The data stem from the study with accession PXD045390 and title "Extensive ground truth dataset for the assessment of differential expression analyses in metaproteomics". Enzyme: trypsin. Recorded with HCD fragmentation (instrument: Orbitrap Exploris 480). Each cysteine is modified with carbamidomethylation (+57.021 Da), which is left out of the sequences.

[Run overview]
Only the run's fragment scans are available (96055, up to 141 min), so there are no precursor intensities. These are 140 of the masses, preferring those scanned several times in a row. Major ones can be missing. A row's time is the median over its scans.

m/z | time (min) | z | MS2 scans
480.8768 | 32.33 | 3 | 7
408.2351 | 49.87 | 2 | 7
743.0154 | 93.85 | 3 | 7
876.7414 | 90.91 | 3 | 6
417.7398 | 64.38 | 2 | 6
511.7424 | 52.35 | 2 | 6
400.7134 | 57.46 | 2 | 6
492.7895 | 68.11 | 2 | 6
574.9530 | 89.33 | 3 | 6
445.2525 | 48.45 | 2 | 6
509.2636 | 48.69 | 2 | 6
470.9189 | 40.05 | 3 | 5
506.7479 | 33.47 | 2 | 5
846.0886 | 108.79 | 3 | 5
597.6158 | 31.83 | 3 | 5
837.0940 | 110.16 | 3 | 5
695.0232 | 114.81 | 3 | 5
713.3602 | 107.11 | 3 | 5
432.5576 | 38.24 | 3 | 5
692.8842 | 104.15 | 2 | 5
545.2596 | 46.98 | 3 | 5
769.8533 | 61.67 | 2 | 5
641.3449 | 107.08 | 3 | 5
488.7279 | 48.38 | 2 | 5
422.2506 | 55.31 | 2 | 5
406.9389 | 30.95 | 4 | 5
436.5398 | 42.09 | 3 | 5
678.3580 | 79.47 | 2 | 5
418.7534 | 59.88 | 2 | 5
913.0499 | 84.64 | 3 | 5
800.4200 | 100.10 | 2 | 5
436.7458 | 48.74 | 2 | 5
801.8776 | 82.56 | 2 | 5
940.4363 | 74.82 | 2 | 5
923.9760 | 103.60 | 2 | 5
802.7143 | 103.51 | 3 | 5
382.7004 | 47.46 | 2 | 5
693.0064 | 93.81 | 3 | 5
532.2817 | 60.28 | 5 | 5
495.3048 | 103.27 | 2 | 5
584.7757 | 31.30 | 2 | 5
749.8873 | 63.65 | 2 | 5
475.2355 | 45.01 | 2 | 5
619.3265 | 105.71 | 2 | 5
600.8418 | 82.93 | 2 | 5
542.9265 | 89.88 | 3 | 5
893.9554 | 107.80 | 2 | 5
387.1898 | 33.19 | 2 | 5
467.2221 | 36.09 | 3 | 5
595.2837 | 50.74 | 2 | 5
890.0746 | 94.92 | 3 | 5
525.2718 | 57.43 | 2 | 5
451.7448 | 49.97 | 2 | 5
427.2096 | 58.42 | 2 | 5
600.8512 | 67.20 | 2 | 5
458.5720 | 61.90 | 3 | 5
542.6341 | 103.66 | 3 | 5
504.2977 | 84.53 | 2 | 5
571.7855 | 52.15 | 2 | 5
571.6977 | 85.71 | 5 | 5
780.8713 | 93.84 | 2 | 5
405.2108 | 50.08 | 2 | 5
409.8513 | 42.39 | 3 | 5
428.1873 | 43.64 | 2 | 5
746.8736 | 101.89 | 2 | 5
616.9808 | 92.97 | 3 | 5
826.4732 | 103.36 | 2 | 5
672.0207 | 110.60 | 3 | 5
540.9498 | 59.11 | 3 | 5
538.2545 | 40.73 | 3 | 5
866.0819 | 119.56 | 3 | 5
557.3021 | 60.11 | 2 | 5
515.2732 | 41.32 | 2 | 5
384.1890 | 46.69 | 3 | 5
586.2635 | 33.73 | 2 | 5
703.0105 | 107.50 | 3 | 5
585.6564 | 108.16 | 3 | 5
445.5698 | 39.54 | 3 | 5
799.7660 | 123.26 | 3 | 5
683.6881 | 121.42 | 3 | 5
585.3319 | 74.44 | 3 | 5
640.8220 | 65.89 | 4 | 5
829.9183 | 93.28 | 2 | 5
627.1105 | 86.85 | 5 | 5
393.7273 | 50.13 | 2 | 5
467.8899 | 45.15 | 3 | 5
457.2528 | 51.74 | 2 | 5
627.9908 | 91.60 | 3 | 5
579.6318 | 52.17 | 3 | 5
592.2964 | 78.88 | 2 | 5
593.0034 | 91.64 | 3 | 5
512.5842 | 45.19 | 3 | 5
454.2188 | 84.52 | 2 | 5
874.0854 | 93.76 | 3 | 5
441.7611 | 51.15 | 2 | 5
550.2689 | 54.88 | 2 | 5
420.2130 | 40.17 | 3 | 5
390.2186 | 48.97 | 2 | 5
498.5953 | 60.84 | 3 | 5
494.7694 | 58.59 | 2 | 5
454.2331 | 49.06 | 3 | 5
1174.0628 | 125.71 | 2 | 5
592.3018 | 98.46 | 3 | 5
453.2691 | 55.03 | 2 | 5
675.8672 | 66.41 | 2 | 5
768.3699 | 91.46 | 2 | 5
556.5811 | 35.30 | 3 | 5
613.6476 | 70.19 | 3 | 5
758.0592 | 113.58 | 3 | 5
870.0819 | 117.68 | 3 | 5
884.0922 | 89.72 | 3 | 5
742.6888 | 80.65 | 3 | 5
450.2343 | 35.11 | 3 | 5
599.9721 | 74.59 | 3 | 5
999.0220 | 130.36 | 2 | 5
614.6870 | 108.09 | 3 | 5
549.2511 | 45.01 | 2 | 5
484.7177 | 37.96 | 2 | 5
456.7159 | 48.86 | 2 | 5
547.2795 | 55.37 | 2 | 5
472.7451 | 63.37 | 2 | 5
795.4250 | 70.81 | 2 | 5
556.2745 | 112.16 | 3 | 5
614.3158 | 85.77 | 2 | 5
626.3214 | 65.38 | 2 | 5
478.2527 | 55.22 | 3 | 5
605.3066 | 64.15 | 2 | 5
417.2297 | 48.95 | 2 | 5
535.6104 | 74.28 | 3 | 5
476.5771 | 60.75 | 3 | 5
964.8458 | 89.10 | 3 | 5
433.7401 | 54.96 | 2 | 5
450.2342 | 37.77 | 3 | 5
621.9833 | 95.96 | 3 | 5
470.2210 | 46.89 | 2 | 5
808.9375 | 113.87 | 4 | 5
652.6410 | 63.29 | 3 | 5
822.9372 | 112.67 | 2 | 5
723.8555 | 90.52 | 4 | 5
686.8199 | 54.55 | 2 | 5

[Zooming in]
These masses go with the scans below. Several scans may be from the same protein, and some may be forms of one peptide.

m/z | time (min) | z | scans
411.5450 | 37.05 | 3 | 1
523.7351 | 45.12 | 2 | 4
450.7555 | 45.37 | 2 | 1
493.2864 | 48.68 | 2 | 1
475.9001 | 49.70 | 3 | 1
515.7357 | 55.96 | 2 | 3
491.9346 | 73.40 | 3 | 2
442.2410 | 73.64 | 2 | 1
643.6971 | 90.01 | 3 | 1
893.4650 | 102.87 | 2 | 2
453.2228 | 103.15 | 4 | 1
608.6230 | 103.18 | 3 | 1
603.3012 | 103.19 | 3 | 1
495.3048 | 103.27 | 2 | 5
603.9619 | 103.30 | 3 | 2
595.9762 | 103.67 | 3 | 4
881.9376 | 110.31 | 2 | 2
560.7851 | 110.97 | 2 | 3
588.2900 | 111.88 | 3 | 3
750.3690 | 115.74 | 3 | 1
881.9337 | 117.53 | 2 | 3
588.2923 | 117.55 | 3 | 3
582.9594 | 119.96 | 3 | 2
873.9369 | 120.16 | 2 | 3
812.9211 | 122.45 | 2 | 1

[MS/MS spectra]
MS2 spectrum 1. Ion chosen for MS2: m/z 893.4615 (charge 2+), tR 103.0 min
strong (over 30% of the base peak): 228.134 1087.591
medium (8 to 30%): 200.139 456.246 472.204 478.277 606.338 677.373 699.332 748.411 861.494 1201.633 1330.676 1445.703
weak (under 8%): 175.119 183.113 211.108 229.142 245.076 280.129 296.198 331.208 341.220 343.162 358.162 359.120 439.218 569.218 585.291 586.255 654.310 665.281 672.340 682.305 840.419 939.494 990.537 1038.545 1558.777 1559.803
Fragment ions: [(175.119, "y1"), (331.208, "y3"), (478.277, "y4"), (606.338, "y5"), (677.373, "y6"), (748.411, "y7"), (861.494, "y8"), (990.537, "y9"), (1087.591, "y10"), (1201.633, "y11"), (1330.676, "y12"), (1445.703, "y13"), (1558.777, "y14"), (228.134, "b2"), (341.220, "b3"), (456.246, "b4"), (585.291, "b5"), (699.332, "b6"), (211.108, "b2-17"), (439.218, "b4-17"), (682.305, "b6-17"), (200.139, "a2"), (245.076, "internal DE"), (343.162, "internal NID"), (358.162, "internal IDE"), (359.120, "internal DEN"), (472.204, "internal NIDE")]
Peptide: LNIDENPELAAQFGVR
Estimated probability: 99%
Other candidates: none
From: Thioredoxin (RL0025, Q1MND2, Rhizobium johnstonii)

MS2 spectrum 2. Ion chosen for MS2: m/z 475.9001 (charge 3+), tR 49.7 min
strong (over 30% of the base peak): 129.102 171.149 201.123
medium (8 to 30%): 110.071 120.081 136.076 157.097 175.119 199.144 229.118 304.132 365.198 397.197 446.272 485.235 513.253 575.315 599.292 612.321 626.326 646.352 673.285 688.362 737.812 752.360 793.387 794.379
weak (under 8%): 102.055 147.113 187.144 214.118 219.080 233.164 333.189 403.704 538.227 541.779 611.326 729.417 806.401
Fragment ions: [(175.119, "y1"), (513.253, "y4"), (612.321, "y5"), (806.401, "y7"), (403.704, "y7^2"), (485.235, "y8^2"), (541.779, "y9^2"), (599.292, "y10^2"), (229.118, "b2"), (201.123, "a2"), (110.071, "immonium H"), (136.076, "immonium Y")]
Peptide: DIDIYGHVHNSR
Estimated probability: 99%
Other candidates: none
From: Thioesterase protein (pRL120367, Q1M493, Rhizobium johnstonii)
Probably co-isolated: GVM[Oxidation]AELTGR, 2+, precursor 475.24. Ions: b2 157.097, b3 304.132, y3 333.189, y4 446.272, y5 575.315, y6 646.352, y7 793.387

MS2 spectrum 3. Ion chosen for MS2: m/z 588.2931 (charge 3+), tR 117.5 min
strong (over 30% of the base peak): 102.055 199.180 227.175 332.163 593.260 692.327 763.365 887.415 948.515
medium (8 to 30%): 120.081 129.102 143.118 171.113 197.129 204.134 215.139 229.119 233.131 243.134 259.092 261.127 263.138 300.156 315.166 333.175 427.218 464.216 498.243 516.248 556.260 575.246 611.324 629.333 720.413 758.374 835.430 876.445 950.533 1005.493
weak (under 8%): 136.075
Fragment ions: [(204.134, "y2"), (333.175, "y3"), (464.216, "y4"), (593.260, "y5"), (692.327, "y6"), (763.365, "y7"), (876.445, "y8"), (1005.493, "y9"), (261.127, "b2"), (332.163, "b3"), (516.248, "b5"), (629.333, "b6"), (758.374, "b7"), (887.415, "b8"), (129.102, "y1-18"), (315.166, "y3-18"), (575.246, "y5-18"), (197.129, "b2-64"), (611.324, "b6-18"), (233.131, "a2"), (143.118, "internal AV-28"), (171.113, "internal AV"), (215.139, "internal LE-28"), (229.119, "internal VE"), (243.134, "internal LE"), (259.092, "internal EE"), (300.156, "internal AVE"), (427.218, "internal PSLE"), (556.260, "internal PSLEE"), (102.055, "immonium E")]
Peptide: M[Oxidation]IAPSLEEIAVEMEGK
Estimated probability: 99%
Other candidates: none
From: Thioredoxin (RL0025, Q1MND2, Rhizobium johnstonii)

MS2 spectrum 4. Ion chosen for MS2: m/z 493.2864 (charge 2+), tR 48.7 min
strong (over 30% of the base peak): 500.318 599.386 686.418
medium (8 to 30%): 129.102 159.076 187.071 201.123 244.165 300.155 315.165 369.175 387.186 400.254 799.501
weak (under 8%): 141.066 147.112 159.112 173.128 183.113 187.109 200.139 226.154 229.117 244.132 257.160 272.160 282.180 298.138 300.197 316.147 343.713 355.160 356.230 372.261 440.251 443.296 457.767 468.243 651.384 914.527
Fragment ions: [(147.112, "y1"), (244.165, "y2"), (372.261, "y3"), (443.296, "y4"), (500.318, "y5"), (599.386, "y6"), (300.197, "y6^2"), (686.418, "y7"), (343.713, "y7^2"), (799.501, "y8"), (400.254, "y8^2"), (914.527, "y9"), (457.767, "y9^2"), (187.071, "b2"), (300.155, "b3"), (387.186, "b4"), (129.102, "y1-18"), (226.154, "y2-18"), (369.175, "b4-18"), (468.243, "b5-18"), (159.076, "a2"), (272.160, "a3"), (159.112, "internal SV-28"), (173.128, "internal IS-28"), (183.113, "internal IS-18"), (187.109, "internal SV"), (200.139, "internal AK"), (201.123, "internal IS"), (229.117, "internal DI"), (257.160, "internal GAK"), (298.138, "internal DIS-18"), (315.165, "internal SVGA"), (316.147, "internal DIS"), (356.230, "internal VGAK")]
Peptide: ADISVGAKPK
Estimated probability: 99%
Other candidates: none
From: Thioredoxin (RL0025, Q1MND2, Rhizobium johnstonii)

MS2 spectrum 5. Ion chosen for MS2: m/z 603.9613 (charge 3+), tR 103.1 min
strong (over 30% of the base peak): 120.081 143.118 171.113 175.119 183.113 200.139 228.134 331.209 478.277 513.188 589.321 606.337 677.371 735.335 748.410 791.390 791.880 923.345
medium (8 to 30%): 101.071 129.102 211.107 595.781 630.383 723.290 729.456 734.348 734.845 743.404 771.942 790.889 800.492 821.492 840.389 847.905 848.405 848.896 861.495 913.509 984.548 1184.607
Relative to scan 1, the neutral mass is about 23.95 Da heavier. Recurring here: scan 1's b2, y1, y3, y4, y5, y6, y7 and y8. Shifted by that mass: that scan's b6 to 723.290.
Fragment ions: [(175.119, "y1"), (331.209, "y3"), (478.277, "y4"), (606.337, "y5"), (677.371, "y6"), (748.410, "y7"), (861.495, "y8"), (735.335, "y13^2"), (791.880, "y14^2"), (848.896, "y15^2"), (228.134, "b2"), (723.290, "b6"), (1184.607, "y11-17"), (840.389, "y15-17^2"), (211.107, "b2-17"), (200.139, "a2"), (101.071, "immonium Q"), (120.081, "immonium F")]
Peptide: LNIDENPELAAQFGVR with an aluminium ion in place of three protons (+23.958 Da) (unlocalised)
Estimated probability: 90%
Other candidates: none
From: Thioredoxin (RL0025, Q1MND2, Rhizobium johnstonii)

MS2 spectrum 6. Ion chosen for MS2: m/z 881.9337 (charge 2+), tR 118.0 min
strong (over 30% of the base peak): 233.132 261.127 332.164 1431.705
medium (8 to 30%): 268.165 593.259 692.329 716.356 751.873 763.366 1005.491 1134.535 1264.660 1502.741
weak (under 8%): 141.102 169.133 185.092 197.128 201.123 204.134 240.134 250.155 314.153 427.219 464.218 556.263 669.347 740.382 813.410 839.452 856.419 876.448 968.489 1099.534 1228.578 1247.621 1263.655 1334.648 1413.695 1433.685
Same neutral mass as scan 3, at another charge and at about the same time. The peaks in common include that scan's b3, y2, y4, y5, y6, y7, y8 and y9.
Fragment ions: [(204.134, "y2"), (464.218, "y4"), (593.259, "y5"), (692.329, "y6"), (763.366, "y7"), (876.448, "y8"), (1005.491, "y9"), (1134.535, "y10"), (1247.621, "y11"), (1334.648, "y12"), (1431.705, "y13"), (716.356, "y13^2"), (1502.741, "y14"), (751.873, "y14^2"), (261.127, "b2"), (332.164, "b3"), (1413.695, "y13-18"), (197.128, "b2-64"), (268.165, "b3-64"), (314.153, "b3-18"), (233.132, "a2"), (185.092, "internal PS"), (201.123, "internal SL"), (427.219, "internal PSLE"), (556.263, "internal PSLEE"), (669.347, "internal PSLEEI")]
Peptide: M[Oxidation]IAPSLEEIAVEMEGK
Estimated probability: 99%
Other candidates: none
From: Thioredoxin (RL0025, Q1MND2, Rhizobium johnstonii)

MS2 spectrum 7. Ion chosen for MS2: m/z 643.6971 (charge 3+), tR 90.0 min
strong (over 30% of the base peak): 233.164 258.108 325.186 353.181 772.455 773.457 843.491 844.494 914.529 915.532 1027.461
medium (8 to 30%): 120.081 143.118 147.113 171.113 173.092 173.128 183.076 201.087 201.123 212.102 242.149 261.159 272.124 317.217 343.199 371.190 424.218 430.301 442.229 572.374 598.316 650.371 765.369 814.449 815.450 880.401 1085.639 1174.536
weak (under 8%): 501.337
Fragment ions: [(650.371, "y6"), (814.449, "y15^2"), (201.123, "b2"), (173.128, "a2")]
Peptide: SLVAETEHLALLPAHAVR via the M+2 peak
Estimated probability: 35%
Other candidates: VAEAARM[Oxidation]LDLAQLLDRK, 10%; another sequence or form, 55%
The evidence is split between these peptides.
From: HTH-type transcriptional regulator TtuA (pRL110160, Q1M6M7, Rhizobium johnstonii), if the peptide is right

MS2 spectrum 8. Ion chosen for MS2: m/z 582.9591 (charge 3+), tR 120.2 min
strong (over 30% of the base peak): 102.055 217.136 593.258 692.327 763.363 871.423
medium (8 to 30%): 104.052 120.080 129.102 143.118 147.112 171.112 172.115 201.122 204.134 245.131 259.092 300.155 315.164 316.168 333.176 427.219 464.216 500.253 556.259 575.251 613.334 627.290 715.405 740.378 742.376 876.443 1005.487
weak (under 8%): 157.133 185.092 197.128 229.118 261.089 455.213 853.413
Compared with scan 6, the neutral mass is about 16.00 Da lighter. Recurring here: that scan's y2, y4, y5, y6, y7, y8 and y9. Shifted by that mass: that scan's b2 to 245.131, b3 to 316.168.
Fragment ions: [(147.112, "y1"), (204.134, "y2"), (333.176, "y3"), (464.216, "y4"), (593.258, "y5"), (692.327, "y6"), (763.363, "y7"), (876.443, "y8"), (1005.487, "y9"), (245.131, "b2"), (316.168, "b3"), (500.253, "b5"), (613.334, "b6"), (742.376, "b7"), (871.423, "b8"), (129.102, "y1-18"), (315.164, "y3-18"), (575.251, "y5-18"), (853.413, "b8-18"), (217.136, "a2"), (143.118, "internal AV-28"), (171.112, "internal AV"), (185.092, "internal PS"), (201.122, "internal SL"), (229.118, "internal VE"), (259.092, "internal EE"), (261.089, "internal EM"), (300.155, "internal AVE"), (427.219, "internal PSLE"), (556.259, "internal PSLEE"), (102.055, "immonium E"), (104.052, "immonium M")]
Peptide: MIAPSLEEIAVEMEGK
Estimated probability: 99%
Other candidates: none
From: Thioredoxin (RL0025, Q1MND2, Rhizobium johnstonii)

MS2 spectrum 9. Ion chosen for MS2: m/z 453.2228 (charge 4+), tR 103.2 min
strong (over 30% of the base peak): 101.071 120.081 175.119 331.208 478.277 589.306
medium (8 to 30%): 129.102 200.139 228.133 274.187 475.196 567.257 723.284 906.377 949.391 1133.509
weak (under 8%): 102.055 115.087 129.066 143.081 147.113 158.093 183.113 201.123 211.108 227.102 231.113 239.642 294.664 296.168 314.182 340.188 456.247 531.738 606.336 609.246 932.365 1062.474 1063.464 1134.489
The same neutral mass as scan 5, in a different charge state and at about the same time. Recurring here: that scan's b2, b6, y1, y3, y4 and y5.
Fragment ions: [(175.119, "y1"), (274.187, "y2"), (331.208, "y3"), (478.277, "y4"), (239.642, "y4^2"), (606.336, "y5"), (228.133, "b2"), (456.247, "b4"), (609.246, "b5"), (723.284, "b6"), (949.391, "b8"), (1062.474, "b9"), (1133.509, "b10"), (158.093, "y1-17"), (314.182, "y3-17"), (589.306, "y5-17"), (211.108, "b2-17"), (932.365, "b8-17"), (200.139, "a2"), (115.087, "internal AA-28"), (143.081, "internal AA"), (227.102, "internal PE"), (340.188, "internal PEL"), (101.071, "immonium Q"), (102.055, "immonium E"), (120.081, "immonium F")]
Peptide: LNIDENPELAAQFGVR plus an aluminium ion in place of three protons (+23.958 Da), site not determined
Estimated probability: 90%
Other candidates: none
From: Thioredoxin (RL0025, Q1MND2, Rhizobium johnstonii)

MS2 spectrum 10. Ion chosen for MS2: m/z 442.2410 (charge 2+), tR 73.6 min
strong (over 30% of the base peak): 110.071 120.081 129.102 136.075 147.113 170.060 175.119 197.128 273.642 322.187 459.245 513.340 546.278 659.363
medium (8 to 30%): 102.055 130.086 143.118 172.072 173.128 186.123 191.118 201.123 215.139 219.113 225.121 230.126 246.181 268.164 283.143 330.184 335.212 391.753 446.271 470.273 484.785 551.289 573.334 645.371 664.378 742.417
Fragment ions: [(175.119, "y1"), (322.187, "y2"), (459.245, "y3"), (546.278, "y4"), (273.642, "y4^2"), (659.363, "y5"), (330.184, "y5^2"), (225.121, "b2"), (197.128, "a2"), (173.128, "internal LS-28"), (201.123, "internal LS"), (110.071, "immonium H"), (120.081, "immonium F")]
Peptide: [Gln->pyro-Glu]-QILSHFR
Estimated probability: 99%
Other candidates: none
From: Thioesterase protein (pRL120367, Q1M493, Rhizobium johnstonii)

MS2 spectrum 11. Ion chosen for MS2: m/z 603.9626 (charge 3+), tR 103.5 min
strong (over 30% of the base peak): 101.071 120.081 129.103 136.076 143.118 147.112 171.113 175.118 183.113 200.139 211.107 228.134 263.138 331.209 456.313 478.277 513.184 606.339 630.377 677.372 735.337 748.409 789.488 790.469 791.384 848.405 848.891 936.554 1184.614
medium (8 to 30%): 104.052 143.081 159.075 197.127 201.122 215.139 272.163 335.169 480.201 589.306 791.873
Same neutral mass as scan 9, in a different charge state and at about the same time. A modification may sit on another residue here, which would move the fragments between the two sites. Recurring here: scan 9's b2, y1, y3, y4 and y5.
Fragment ions: [(175.118, "y1"), (331.209, "y3"), (478.277, "y4"), (606.339, "y5"), (677.372, "y6"), (748.409, "y7"), (735.337, "y13^2"), (791.873, "y14^2"), (848.891, "y15^2"), (228.134, "b2"), (480.201, "b4"), (589.306, "y5-17"), (1184.614, "y11-17"), (211.107, "b2-17"), (200.139, "a2"), (143.081, "internal AA"), (101.071, "immonium Q"), (120.081, "immonium F")]
Peptide: LNIDENPELAAQFGVR with an aluminium ion in place of three protons (+23.958 Da) (unlocalised)
Estimated probability: 90%
Other candidates: none
From: Thioredoxin (RL0025, Q1MND2, Rhizobium johnstonii)

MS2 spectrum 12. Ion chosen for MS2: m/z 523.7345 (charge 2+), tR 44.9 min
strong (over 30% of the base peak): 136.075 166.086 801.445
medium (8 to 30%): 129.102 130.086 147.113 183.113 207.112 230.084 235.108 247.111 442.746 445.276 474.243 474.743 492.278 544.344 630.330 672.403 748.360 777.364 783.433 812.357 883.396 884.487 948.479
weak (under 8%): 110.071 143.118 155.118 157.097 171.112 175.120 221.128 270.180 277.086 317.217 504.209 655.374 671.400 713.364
Fragment ions: [(147.113, "y1"), (812.357, "y7"), (883.396, "y8"), (235.108, "b2"), (129.102, "y1-18"), (130.086, "y1-17"), (748.360, "y7-64"), (207.112, "a2"), (136.075, "immonium Y")]
Peptide: YAGQM[Oxidation]DFAK
Estimated probability: 90%
Other candidates: none
From: GatB/Yqey family protein (RL3410, Q1MDS9, Rhizobium johnstonii)
Probably co-isolated: VM[Oxidation]EQVGAGIK, 2+, precursor 524.28. Ions: b2 247.111, y3 317.217, y5 445.276, b4 504.209, y6 544.344, y7 672.403, y8 801.445, y9 948.479

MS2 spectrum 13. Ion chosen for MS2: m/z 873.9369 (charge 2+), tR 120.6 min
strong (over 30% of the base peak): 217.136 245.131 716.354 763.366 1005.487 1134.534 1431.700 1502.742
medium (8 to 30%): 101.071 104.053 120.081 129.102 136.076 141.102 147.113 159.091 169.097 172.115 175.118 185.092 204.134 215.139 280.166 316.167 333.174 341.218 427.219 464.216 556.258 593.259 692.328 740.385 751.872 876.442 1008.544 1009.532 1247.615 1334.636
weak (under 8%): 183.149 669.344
The same neutral mass as scan 8, in a different charge state and at about the same time. Recurring here: that scan's y2, y3, y4, y5, y6, y7, y8 and y9.
Fragment ions: [(147.113, "y1"), (204.134, "y2"), (333.174, "y3"), (464.216, "y4"), (593.259, "y5"), (692.328, "y6"), (763.366, "y7"), (876.442, "y8"), (1005.487, "y9"), (1134.534, "y10"), (1247.615, "y11"), (1334.636, "y12"), (1431.700, "y13"), (716.354, "y13^2"), (1502.742, "y14"), (751.872, "y14^2"), (245.131, "b2"), (316.167, "b3"), (129.102, "y1-18"), (217.136, "a2"), (141.102, "internal AP-28"), (169.097, "internal AP"), (185.092, "internal PS"), (427.219, "internal PSLE"), (556.258, "internal PSLEE"), (669.344, "internal PSLEEI"), (104.053, "immonium M")]
Peptide: MIAPSLEEIAVEMEGK
Estimated probability: 99%
Other candidates: none
From: Thioredoxin (RL0025, Q1MND2, Rhizobium johnstonii)

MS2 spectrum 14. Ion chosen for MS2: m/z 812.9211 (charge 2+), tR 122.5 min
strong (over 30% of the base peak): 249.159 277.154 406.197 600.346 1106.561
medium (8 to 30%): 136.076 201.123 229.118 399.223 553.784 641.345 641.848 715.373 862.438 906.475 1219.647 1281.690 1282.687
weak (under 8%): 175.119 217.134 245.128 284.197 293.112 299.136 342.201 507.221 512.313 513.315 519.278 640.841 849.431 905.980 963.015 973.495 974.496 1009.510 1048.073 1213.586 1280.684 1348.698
Fragment ions: [(175.119, "y1"), (600.346, "y5"), (715.373, "y6"), (862.438, "y7"), (1009.510, "y8"), (1106.561, "y9"), (553.784, "y9^2"), (1219.647, "y10"), (1348.698, "y11"), (277.154, "b2"), (406.197, "b3"), (519.278, "b4"), (249.159, "a2"), (217.134, "internal PF-28"), (245.128, "internal PF"), (293.112, "internal YE"), (507.221, "internal PFFD"), (136.076, "immonium Y")]
Peptide: LYELPFFDPTLNR
Estimated probability: 99%
Other candidates: none
From: HTH-type transcriptional regulator TtuA (pRL110160, Q1M6M7, Rhizobium johnstonii)
Probably co-isolated: DILGLIIDAQTPPLPKEDESIR, 3+, precursor 811.78. Ions: b2 229.118, b3 342.201, b4 399.223, y8 973.495, y11 1280.684

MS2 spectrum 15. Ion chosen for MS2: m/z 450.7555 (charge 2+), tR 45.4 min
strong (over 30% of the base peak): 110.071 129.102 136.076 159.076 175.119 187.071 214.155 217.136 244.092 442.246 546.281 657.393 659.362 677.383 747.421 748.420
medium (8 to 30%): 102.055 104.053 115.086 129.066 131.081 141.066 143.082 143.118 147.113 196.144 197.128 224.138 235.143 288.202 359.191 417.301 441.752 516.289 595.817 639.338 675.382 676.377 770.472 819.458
Relative to scan 10, the neutral mass is about 17.03 Da heavier. Shared peaks include scan 10's y1, y4 and y5.
Fragment ions: [(175.119, "y1"), (546.281, "y4"), (659.362, "y5"), (224.138, "b2-18"), (214.155, "a2"), (441.752, "prec-18^2"), (442.246, "prec-17^2"), (110.071, "immonium H")]
Peptide: QILSHFR
Estimated probability: 95%
Other candidates: none
From: Thioesterase protein (pRL120367, Q1M493, Rhizobium johnstonii)

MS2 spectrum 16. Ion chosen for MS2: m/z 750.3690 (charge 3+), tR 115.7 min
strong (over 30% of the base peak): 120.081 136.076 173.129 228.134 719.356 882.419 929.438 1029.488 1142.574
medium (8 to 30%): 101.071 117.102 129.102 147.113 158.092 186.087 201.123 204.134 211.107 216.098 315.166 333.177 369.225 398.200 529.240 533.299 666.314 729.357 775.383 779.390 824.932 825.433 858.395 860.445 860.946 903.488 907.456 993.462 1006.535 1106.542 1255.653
Fragment ions: none
Peptide: no confident match
Some peaks fit a peptide that may have been co-isolated: VQSTSFSAGQLLFYGETVEGK, 3+, precursor 750.04. Ions: y1 147.113, y2 204.134, b2 228.134, b3 315.166, y3 333.177, y7 719.356, y8 882.419, b10 993.462, y9 1029.488, b11 1106.542, y10 1142.574, y11 1255.653

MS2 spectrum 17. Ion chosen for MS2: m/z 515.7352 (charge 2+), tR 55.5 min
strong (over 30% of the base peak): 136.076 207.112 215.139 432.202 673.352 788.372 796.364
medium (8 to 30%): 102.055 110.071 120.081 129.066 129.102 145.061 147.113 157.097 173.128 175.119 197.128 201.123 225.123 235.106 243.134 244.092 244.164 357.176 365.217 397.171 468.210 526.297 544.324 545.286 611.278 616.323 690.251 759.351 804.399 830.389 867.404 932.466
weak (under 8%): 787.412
Against scan 12, this peptide measures about 16.00 Da lighter. Recurring here: scan 12's b2 and y1. Shifted by that mass: scan 12's y7 to 796.364, y8 to 867.404.
Fragment ions: [(147.113, "y1"), (365.217, "y3"), (611.278, "y5"), (796.364, "y7"), (867.404, "y8"), (235.106, "b2"), (129.102, "y1-18"), (201.123, "y2-17"), (207.112, "a2"), (120.081, "immonium F"), (136.076, "immonium Y")]
Peptide: YAGQMDFAK
Estimated probability: 99%
Other candidates: none
From: GatB/Yqey family protein (RL3410, Q1MDS9, Rhizobium johnstonii)

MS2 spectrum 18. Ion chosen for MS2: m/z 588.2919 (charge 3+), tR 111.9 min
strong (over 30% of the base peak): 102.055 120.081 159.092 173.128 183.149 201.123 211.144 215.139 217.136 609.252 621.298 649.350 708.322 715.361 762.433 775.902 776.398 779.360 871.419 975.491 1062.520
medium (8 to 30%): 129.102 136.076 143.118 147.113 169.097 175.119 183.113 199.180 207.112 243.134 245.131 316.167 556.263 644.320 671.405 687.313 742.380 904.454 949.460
Against scan 13, the neutral mass is about 15.99 Da heavier. Recurring here: that scan's b2, b3 and y1. Moved by the same mass: scan 13's y5 to 609.252, y6 to 708.322, y7 to 779.360.
Fragment ions: [(147.113, "y1"), (609.252, "y5"), (708.322, "y6"), (779.360, "y7"), (245.131, "b2"), (316.167, "b3"), (742.380, "b7"), (871.419, "b8"), (129.102, "y1-18"), (644.320, "y6-64"), (715.361, "y7-64"), (217.136, "a2"), (556.263, "internal PSLEE"), (102.055, "immonium E")]
Peptide: MIAPSLEEIAVEM[Oxidation]EGK
Estimated probability: 99%
Other candidates: none
From: Thioredoxin (RL0025, Q1MND2, Rhizobium johnstonii)

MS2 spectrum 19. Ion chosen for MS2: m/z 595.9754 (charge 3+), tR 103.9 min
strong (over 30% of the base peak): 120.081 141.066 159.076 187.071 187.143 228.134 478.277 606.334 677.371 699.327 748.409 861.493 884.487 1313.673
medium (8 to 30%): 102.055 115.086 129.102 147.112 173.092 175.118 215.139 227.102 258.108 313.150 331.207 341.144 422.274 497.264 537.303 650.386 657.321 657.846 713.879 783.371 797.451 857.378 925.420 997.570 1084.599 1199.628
Same neutral mass as scan 1, at another charge. Shared peaks include that scan's b6, y1, y3, y4, y5, y6, y7 and y8.
Fragment ions: [(175.118, "y1"), (331.207, "y3"), (478.277, "y4"), (606.334, "y5"), (677.371, "y6"), (748.409, "y7"), (861.493, "y8"), (228.134, "b2"), (699.327, "b6"), (925.420, "b8"), (657.321, "y12-17^2"), (227.102, "internal PE"), (341.144, "internal ENP"), (102.055, "immonium E"), (120.081, "immonium F")]
Peptide: LNIDENPELAAQFGVR
Estimated probability: 99%
Other candidates: none
From: Thioredoxin (RL0025, Q1MND2, Rhizobium johnstonii)
Probably co-isolated: ADATINDSLSFLDFKK, 3+, precursor 595.64. Ions: y1 147.112, b2 187.071, b3 258.108, y3 422.274, y4 537.303, y5 650.386, y6 797.451, y7 884.487, y8 997.570, y9 1084.599, y10 1199.628, y11 1313.673

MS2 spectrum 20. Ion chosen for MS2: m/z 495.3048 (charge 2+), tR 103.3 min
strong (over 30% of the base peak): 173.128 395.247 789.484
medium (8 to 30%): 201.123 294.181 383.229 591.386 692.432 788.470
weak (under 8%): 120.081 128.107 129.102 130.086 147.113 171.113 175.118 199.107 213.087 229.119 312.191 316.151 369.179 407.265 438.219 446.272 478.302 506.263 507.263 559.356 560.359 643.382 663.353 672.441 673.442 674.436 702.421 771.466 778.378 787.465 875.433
Fragment ions: [(147.113, "y1"), (294.181, "y2"), (407.265, "y3"), (478.302, "y4"), (591.386, "y5"), (692.432, "y6"), (789.484, "y7"), (395.247, "y7^2"), (201.123, "b2"), (129.102, "y1-18"), (130.086, "y1-17"), (173.128, "a2"), (171.113, "internal PT-28"), (199.107, "internal PT"), (312.191, "internal IPT"), (383.229, "internal PTLA"), (643.382, "internal PTLAIF"), (120.081, "immonium F")]
Peptide: SIPTLAIFK
Estimated probability: 99%
Other candidates: none
From: Thioredoxin (RL0025, Q1MND2, Rhizobium johnstonii)
Probably co-isolated: SIDLLSLAR, 2+, precursor 494.30. Ions: y1 175.118, b3 316.151, y4 446.272, y5 559.356, y6 672.441, y7 787.465

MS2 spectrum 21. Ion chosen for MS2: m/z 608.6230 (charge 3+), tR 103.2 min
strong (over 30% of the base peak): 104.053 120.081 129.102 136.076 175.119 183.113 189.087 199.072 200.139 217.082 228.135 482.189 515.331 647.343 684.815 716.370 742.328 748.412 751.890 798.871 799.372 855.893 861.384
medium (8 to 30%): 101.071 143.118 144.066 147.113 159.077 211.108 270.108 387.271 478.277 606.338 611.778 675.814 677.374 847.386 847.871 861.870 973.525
Compared with scan 1, the neutral mass is about 37.94 Da heavier. The peaks in common include scan 1's b2, y1, y4, y5, y6 and y7.
Fragment ions: [(175.119, "y1"), (478.277, "y4"), (606.338, "y5"), (677.374, "y6"), (748.412, "y7"), (684.815, "y12^2"), (742.328, "y13^2"), (798.871, "y14^2"), (855.893, "y15^2"), (228.135, "b2"), (611.778, "y11-17^2"), (675.814, "y12-18^2"), (847.386, "y15-17^2"), (211.108, "b2-17"), (200.139, "a2"), (101.071, "immonium Q"), (120.081, "immonium F"), (799.372, "y14^2+i")]
Peptide: LNIDENPELAAQFGVR with a calcium ion in place of two protons (+37.947 Da) (unlocalised)
Estimated probability: 90%
Other candidates: none
From: Thioredoxin (RL0025, Q1MND2, Rhizobium johnstonii)

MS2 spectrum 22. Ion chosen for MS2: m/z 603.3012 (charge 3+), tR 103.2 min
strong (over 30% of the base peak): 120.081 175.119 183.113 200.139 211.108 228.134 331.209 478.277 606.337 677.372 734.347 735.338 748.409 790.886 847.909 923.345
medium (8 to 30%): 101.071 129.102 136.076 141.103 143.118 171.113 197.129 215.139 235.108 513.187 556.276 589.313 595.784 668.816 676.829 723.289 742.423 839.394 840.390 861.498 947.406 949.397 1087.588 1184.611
Compared with scan 1, the neutral mass is about 21.97 Da heavier. The peaks in common include scan 1's y1, y3, y4, y5, y6, y7, y8 and y10.
Fragment ions: [(175.119, "y1"), (331.209, "y3"), (478.277, "y4"), (606.337, "y5"), (677.372, "y6"), (748.409, "y7"), (861.498, "y8"), (1087.588, "y10"), (676.829, "y12^2"), (734.347, "y13^2"), (790.886, "y14^2"), (847.909, "y15^2"), (228.134, "b2"), (947.406, "b8"), (589.313, "y5-17"), (1184.611, "y11-17"), (839.394, "y15-17^2"), (211.108, "b2-17"), (200.139, "a2"), (101.071, "immonium Q"), (120.081, "immonium F")]
Peptide: LNIDENPELAAQFGVR and a sodium ion in place of a proton (+21.982 Da), position not fixed by the fragments
Estimated probability: 90%
Other candidates: none
From: Thioredoxin (RL0025, Q1MND2, Rhizobium johnstonii)

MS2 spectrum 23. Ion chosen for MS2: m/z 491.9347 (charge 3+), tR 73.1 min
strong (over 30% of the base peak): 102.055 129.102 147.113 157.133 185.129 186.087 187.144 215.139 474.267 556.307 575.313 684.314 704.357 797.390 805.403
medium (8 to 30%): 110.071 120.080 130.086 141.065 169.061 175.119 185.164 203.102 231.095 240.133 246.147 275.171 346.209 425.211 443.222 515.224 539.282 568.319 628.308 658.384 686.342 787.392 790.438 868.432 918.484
Fragment ions: [(147.113, "y1"), (275.171, "y3"), (346.209, "y4"), (474.267, "y6"), (575.313, "y7"), (704.357, "y8"), (805.403, "y9"), (918.484, "y10"), (186.087, "b2"), (443.222, "b5"), (556.307, "b6"), (129.102, "y1-18"), (130.086, "y1-17"), (686.342, "y8-18"), (787.392, "y9-18"), (169.061, "b2-17"), (425.211, "b5-18"), (539.282, "b6-17"), (157.133, "internal AI-28"), (185.129, "internal AI"), (187.144, "internal IT-28"), (215.139, "internal IT"), (102.055, "immonium E")]
Peptide: ANVSAIITETGAAGAK
Estimated probability: 99%
Other candidates: none
From: GatB/Yqey family protein (RL3410, Q1MDS9, Rhizobium johnstonii)

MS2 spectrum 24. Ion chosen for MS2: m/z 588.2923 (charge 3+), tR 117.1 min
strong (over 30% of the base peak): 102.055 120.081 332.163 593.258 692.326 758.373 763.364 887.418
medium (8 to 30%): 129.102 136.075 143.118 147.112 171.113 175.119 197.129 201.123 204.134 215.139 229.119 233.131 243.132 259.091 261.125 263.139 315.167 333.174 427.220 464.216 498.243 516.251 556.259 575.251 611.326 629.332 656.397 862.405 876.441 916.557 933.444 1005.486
Same neutral mass as scan 6, in a different charge state. Shared peaks include scan 6's b3, y2, y4, y5, y6, y7, y8 and y9.
Fragment ions: [(147.112, "y1"), (204.134, "y2"), (333.174, "y3"), (464.216, "y4"), (593.258, "y5"), (692.326, "y6"), (763.364, "y7"), (876.441, "y8"), (1005.486, "y9"), (261.125, "b2"), (332.163, "b3"), (516.251, "b5"), (629.332, "b6"), (758.373, "b7"), (887.418, "b8"), (129.102, "y1-18"), (315.167, "y3-18"), (575.251, "y5-18"), (197.129, "b2-64"), (611.326, "b6-18"), (233.131, "a2"), (143.118, "internal AV-28"), (171.113, "internal AV"), (201.123, "internal SL"), (215.139, "internal LE-28"), (229.119, "internal VE"), (243.132, "internal LE"), (259.091, "internal EE"), (427.220, "internal PSLE"), (556.259, "internal PSLEE"), (102.055, "immonium E")]
Peptide: M[Oxidation]IAPSLEEIAVEMEGK
Estimated probability: 99%
Other candidates: none
From: Thioredoxin (RL0025, Q1MND2, Rhizobium johnstonii)

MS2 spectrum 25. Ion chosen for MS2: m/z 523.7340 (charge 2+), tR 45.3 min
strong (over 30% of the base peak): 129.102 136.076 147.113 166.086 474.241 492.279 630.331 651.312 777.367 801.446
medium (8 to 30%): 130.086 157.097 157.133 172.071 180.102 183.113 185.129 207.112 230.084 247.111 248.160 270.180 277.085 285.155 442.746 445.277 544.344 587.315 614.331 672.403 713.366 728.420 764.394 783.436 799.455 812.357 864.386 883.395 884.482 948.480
The same precursor as scan 12 and at about the same time. The peaks in common include scan 12's y1, y7 and y8.
Fragment ions: [(147.113, "y1"), (812.357, "y7"), (883.395, "y8"), (129.102, "y1-18"), (130.086, "y1-17"), (207.112, "a2"), (136.076, "immonium Y")]
Peptide: YAGQM[Oxidation]DFAK
Estimated probability: 90%
Other candidates: none
From: GatB/Yqey family protein (RL3410, Q1MDS9, Rhizobium johnstonii)
Probably co-isolated: VM[Oxidation]EQVGAGIK, 2+, precursor 524.28. Ions: b2 247.111, y5 445.277, y6 544.344, y7 672.403, y8 801.446, y9 948.480

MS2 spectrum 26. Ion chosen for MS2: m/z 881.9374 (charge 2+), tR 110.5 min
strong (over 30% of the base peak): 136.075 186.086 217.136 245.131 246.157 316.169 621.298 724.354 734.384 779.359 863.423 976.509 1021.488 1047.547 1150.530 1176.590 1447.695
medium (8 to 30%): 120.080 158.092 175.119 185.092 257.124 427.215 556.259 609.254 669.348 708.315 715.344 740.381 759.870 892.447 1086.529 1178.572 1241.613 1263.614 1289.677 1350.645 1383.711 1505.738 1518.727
Same neutral mass as scan 18, in a different charge state. Recurring here: scan 18's b2, b3, y5 and y7.
Fragment ions: [(609.254, "y5"), (779.359, "y7"), (892.447, "y8"), (1021.488, "y9"), (1150.530, "y10"), (1263.614, "y11"), (1350.645, "y12"), (1447.695, "y13"), (724.354, "y13^2"), (1518.727, "y14"), (759.870, "y14^2"), (245.131, "b2"), (316.169, "b3"), (1086.529, "y10-64"), (715.344, "y13-18^2"), (217.136, "a2"), (185.092, "internal PS"), (427.215, "internal PSLE"), (556.259, "internal PSLEE"), (669.348, "internal PSLEEI")]
Peptide: MIAPSLEEIAVEM[Oxidation]EGK
Estimated probability: 98%
Other candidates: none
From: Thioredoxin (RL0025, Q1MND2, Rhizobium johnstonii)
Probably co-isolated: NAADTLEALEIPYDAR, 2+, precursor 881.43. Ions: y1 175.119, b2 186.086, y2 246.157, b3 257.124, y5 621.298, y6 734.384, y7 863.423, y8 976.509, y9 1047.547, y10 1176.590, y11 1289.677, y13 1505.738

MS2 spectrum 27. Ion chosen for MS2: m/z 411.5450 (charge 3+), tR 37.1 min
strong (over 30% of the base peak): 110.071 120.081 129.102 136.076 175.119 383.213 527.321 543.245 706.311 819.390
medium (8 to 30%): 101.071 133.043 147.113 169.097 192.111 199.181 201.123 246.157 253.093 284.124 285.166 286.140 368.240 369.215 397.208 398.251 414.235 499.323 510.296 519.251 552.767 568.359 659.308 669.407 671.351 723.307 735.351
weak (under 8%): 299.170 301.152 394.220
Fragment ions: [(175.119, "y1"), (246.157, "y2"), (383.213, "y3"), (192.111, "y3^2"), (543.245, "y4"), (706.311, "y5"), (819.390, "y6"), (552.767, "y9^2"), (301.152, "b3"), (414.235, "b4"), (527.321, "b5"), (169.097, "b2-17"), (284.124, "b3-17"), (397.208, "b4-17"), (510.296, "b5-17"), (499.323, "a5"), (286.140, "internal GDI"), (110.071, "immonium H"), (133.043, "immonium C(cam)"), (136.076, "immonium Y")]
Peptide: KGDILYCHAR
Estimated probability: 99%
Other candidates: none
From: HTH-type transcriptional regulator TtuA (pRL110160, Q1M6M7, Rhizobium johnstonii)

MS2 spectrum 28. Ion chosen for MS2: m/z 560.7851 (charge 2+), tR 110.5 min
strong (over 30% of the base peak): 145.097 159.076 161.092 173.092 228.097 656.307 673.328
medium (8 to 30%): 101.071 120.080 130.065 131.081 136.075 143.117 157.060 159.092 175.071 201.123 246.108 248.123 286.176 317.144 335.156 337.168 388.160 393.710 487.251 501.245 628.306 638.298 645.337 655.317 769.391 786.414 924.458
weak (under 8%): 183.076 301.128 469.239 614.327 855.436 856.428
Fragment ions: [(161.092, "y2"), (248.123, "y3"), (335.156, "y4"), (173.092, "b2"), (286.176, "b3"), (487.251, "b5"), (673.328, "b6"), (786.414, "b7"), (317.144, "y4-18"), (469.239, "b5-18"), (655.317, "b6-18"), (656.307, "b6-17"), (769.391, "b7-17"), (855.436, "b8-18"), (145.097, "a2"), (645.337, "a6"), (131.081, "internal SA-28"), (157.060, "internal SS-18"), (159.076, "internal SA"), (175.071, "internal SS"), (201.123, "internal LS"), (228.097, "internal SSA-18"), (246.108, "internal SSA"), (301.128, "internal NW"), (388.160, "internal SNW"), (501.245, "internal LSNW"), (159.092, "immonium W")]
Peptide: TALSNWISSAA
Estimated probability: 99%
Other candidates: none
From: Thioredoxin (RL0025, Q1MND2, Rhizobium johnstonii)

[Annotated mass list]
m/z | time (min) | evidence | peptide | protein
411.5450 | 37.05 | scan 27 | KGDILYCHAR | HTH-type transcriptional regulator TtuA (Q1M6M7)
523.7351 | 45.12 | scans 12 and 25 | YAGQM[Oxidation]DFAK | GatB/Yqey family protein (Q1MDS9)
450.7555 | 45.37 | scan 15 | QILSHFR | Thioesterase protein (Q1M493)
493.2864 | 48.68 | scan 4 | ADISVGAKPK | Thioredoxin (Q1MND2)
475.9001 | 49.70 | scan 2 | DIDIYGHVHNSR | Thioesterase protein (Q1M493)
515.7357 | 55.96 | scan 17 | YAGQMDFAK | GatB/Yqey family protein (Q1MDS9)
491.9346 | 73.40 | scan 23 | ANVSAIITETGAAGAK | GatB/Yqey family protein (Q1MDS9)
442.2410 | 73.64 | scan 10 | [Gln->pyro-Glu]-QILSHFR | Thioesterase protein (Q1M493)
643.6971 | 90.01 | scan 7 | SLVAETEHLALLPAHAVR via the M+2 peak (only a guess) | HTH-type transcriptional regulator TtuA (Q1M6M7), if the peptide is right
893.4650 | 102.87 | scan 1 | LNIDENPELAAQFGVR | Thioredoxin (Q1MND2)
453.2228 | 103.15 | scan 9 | LNIDENPELAAQFGVR + an aluminium ion in place of three protons (+23.958 Da) (site open) | Thioredoxin (Q1MND2)
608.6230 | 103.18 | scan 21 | LNIDENPELAAQFGVR with a calcium ion in place of two protons (+37.947 Da) (unlocalised) | Thioredoxin (Q1MND2)
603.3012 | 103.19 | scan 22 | LNIDENPELAAQFGVR with a sodium ion in place of a proton (+21.982 Da) (unlocalised) | Thioredoxin (Q1MND2)
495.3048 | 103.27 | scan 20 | SIPTLAIFK | Thioredoxin (Q1MND2)
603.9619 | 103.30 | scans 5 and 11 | LNIDENPELAAQFGVR and an aluminium ion in place of three protons (+23.958 Da), position not fixed by the fragments | Thioredoxin (Q1MND2)
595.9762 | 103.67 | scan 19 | LNIDENPELAAQFGVR | Thioredoxin (Q1MND2)
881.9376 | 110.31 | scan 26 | MIAPSLEEIAVEM[Oxidation]EGK | Thioredoxin (Q1MND2)
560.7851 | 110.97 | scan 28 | TALSNWISSAA | Thioredoxin (Q1MND2)
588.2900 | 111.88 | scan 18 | MIAPSLEEIAVEM[Oxidation]EGK | Thioredoxin (Q1MND2)
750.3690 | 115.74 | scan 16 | unknown | -
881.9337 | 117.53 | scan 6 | M[Oxidation]IAPSLEEIAVEMEGK | Thioredoxin (Q1MND2)
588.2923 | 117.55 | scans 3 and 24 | M[Oxidation]IAPSLEEIAVEMEGK | Thioredoxin (Q1MND2)
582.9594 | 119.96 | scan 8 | MIAPSLEEIAVEMEGK | Thioredoxin (Q1MND2)
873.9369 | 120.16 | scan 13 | MIAPSLEEIAVEMEGK | Thioredoxin (Q1MND2)
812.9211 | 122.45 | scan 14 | LYELPFFDPTLNR | HTH-type transcriptional regulator TtuA (Q1M6M7)

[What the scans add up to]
- Scans 1, 3, 4, 5, 6, 8, 9, 11, 13, 18, 19, 20, 21, 22, 24, 26 and 28: 5 peptides of Thioredoxin (RL0025, Q1MND2, Rhizobium johnstonii). These scans cover residues 36-51, 57-81 and 86-106 of its 106 residues.
- Scans 2, 10 and 15: 2 peptides of Thioesterase protein (pRL120367, Q1M493, Rhizobium johnstonii). These scans cover residues 17-28 and 45-51 of its 138 residues.
- Scans 12, 17, 23 and 25: 2 peptides of GatB/Yqey family protein (RL3410, Q1MDS9, Rhizobium johnstonii). These scans cover residues 104-119 and 132-140 of its 151 residues.
- Scans 14 and 27: 2 peptides of HTH-type transcriptional regulator TtuA (pRL110160, Q1M6M7, Rhizobium johnstonii). These scans cover residues 64-73 and 259-271 of its 312 residues. Scan 7 may belong here too.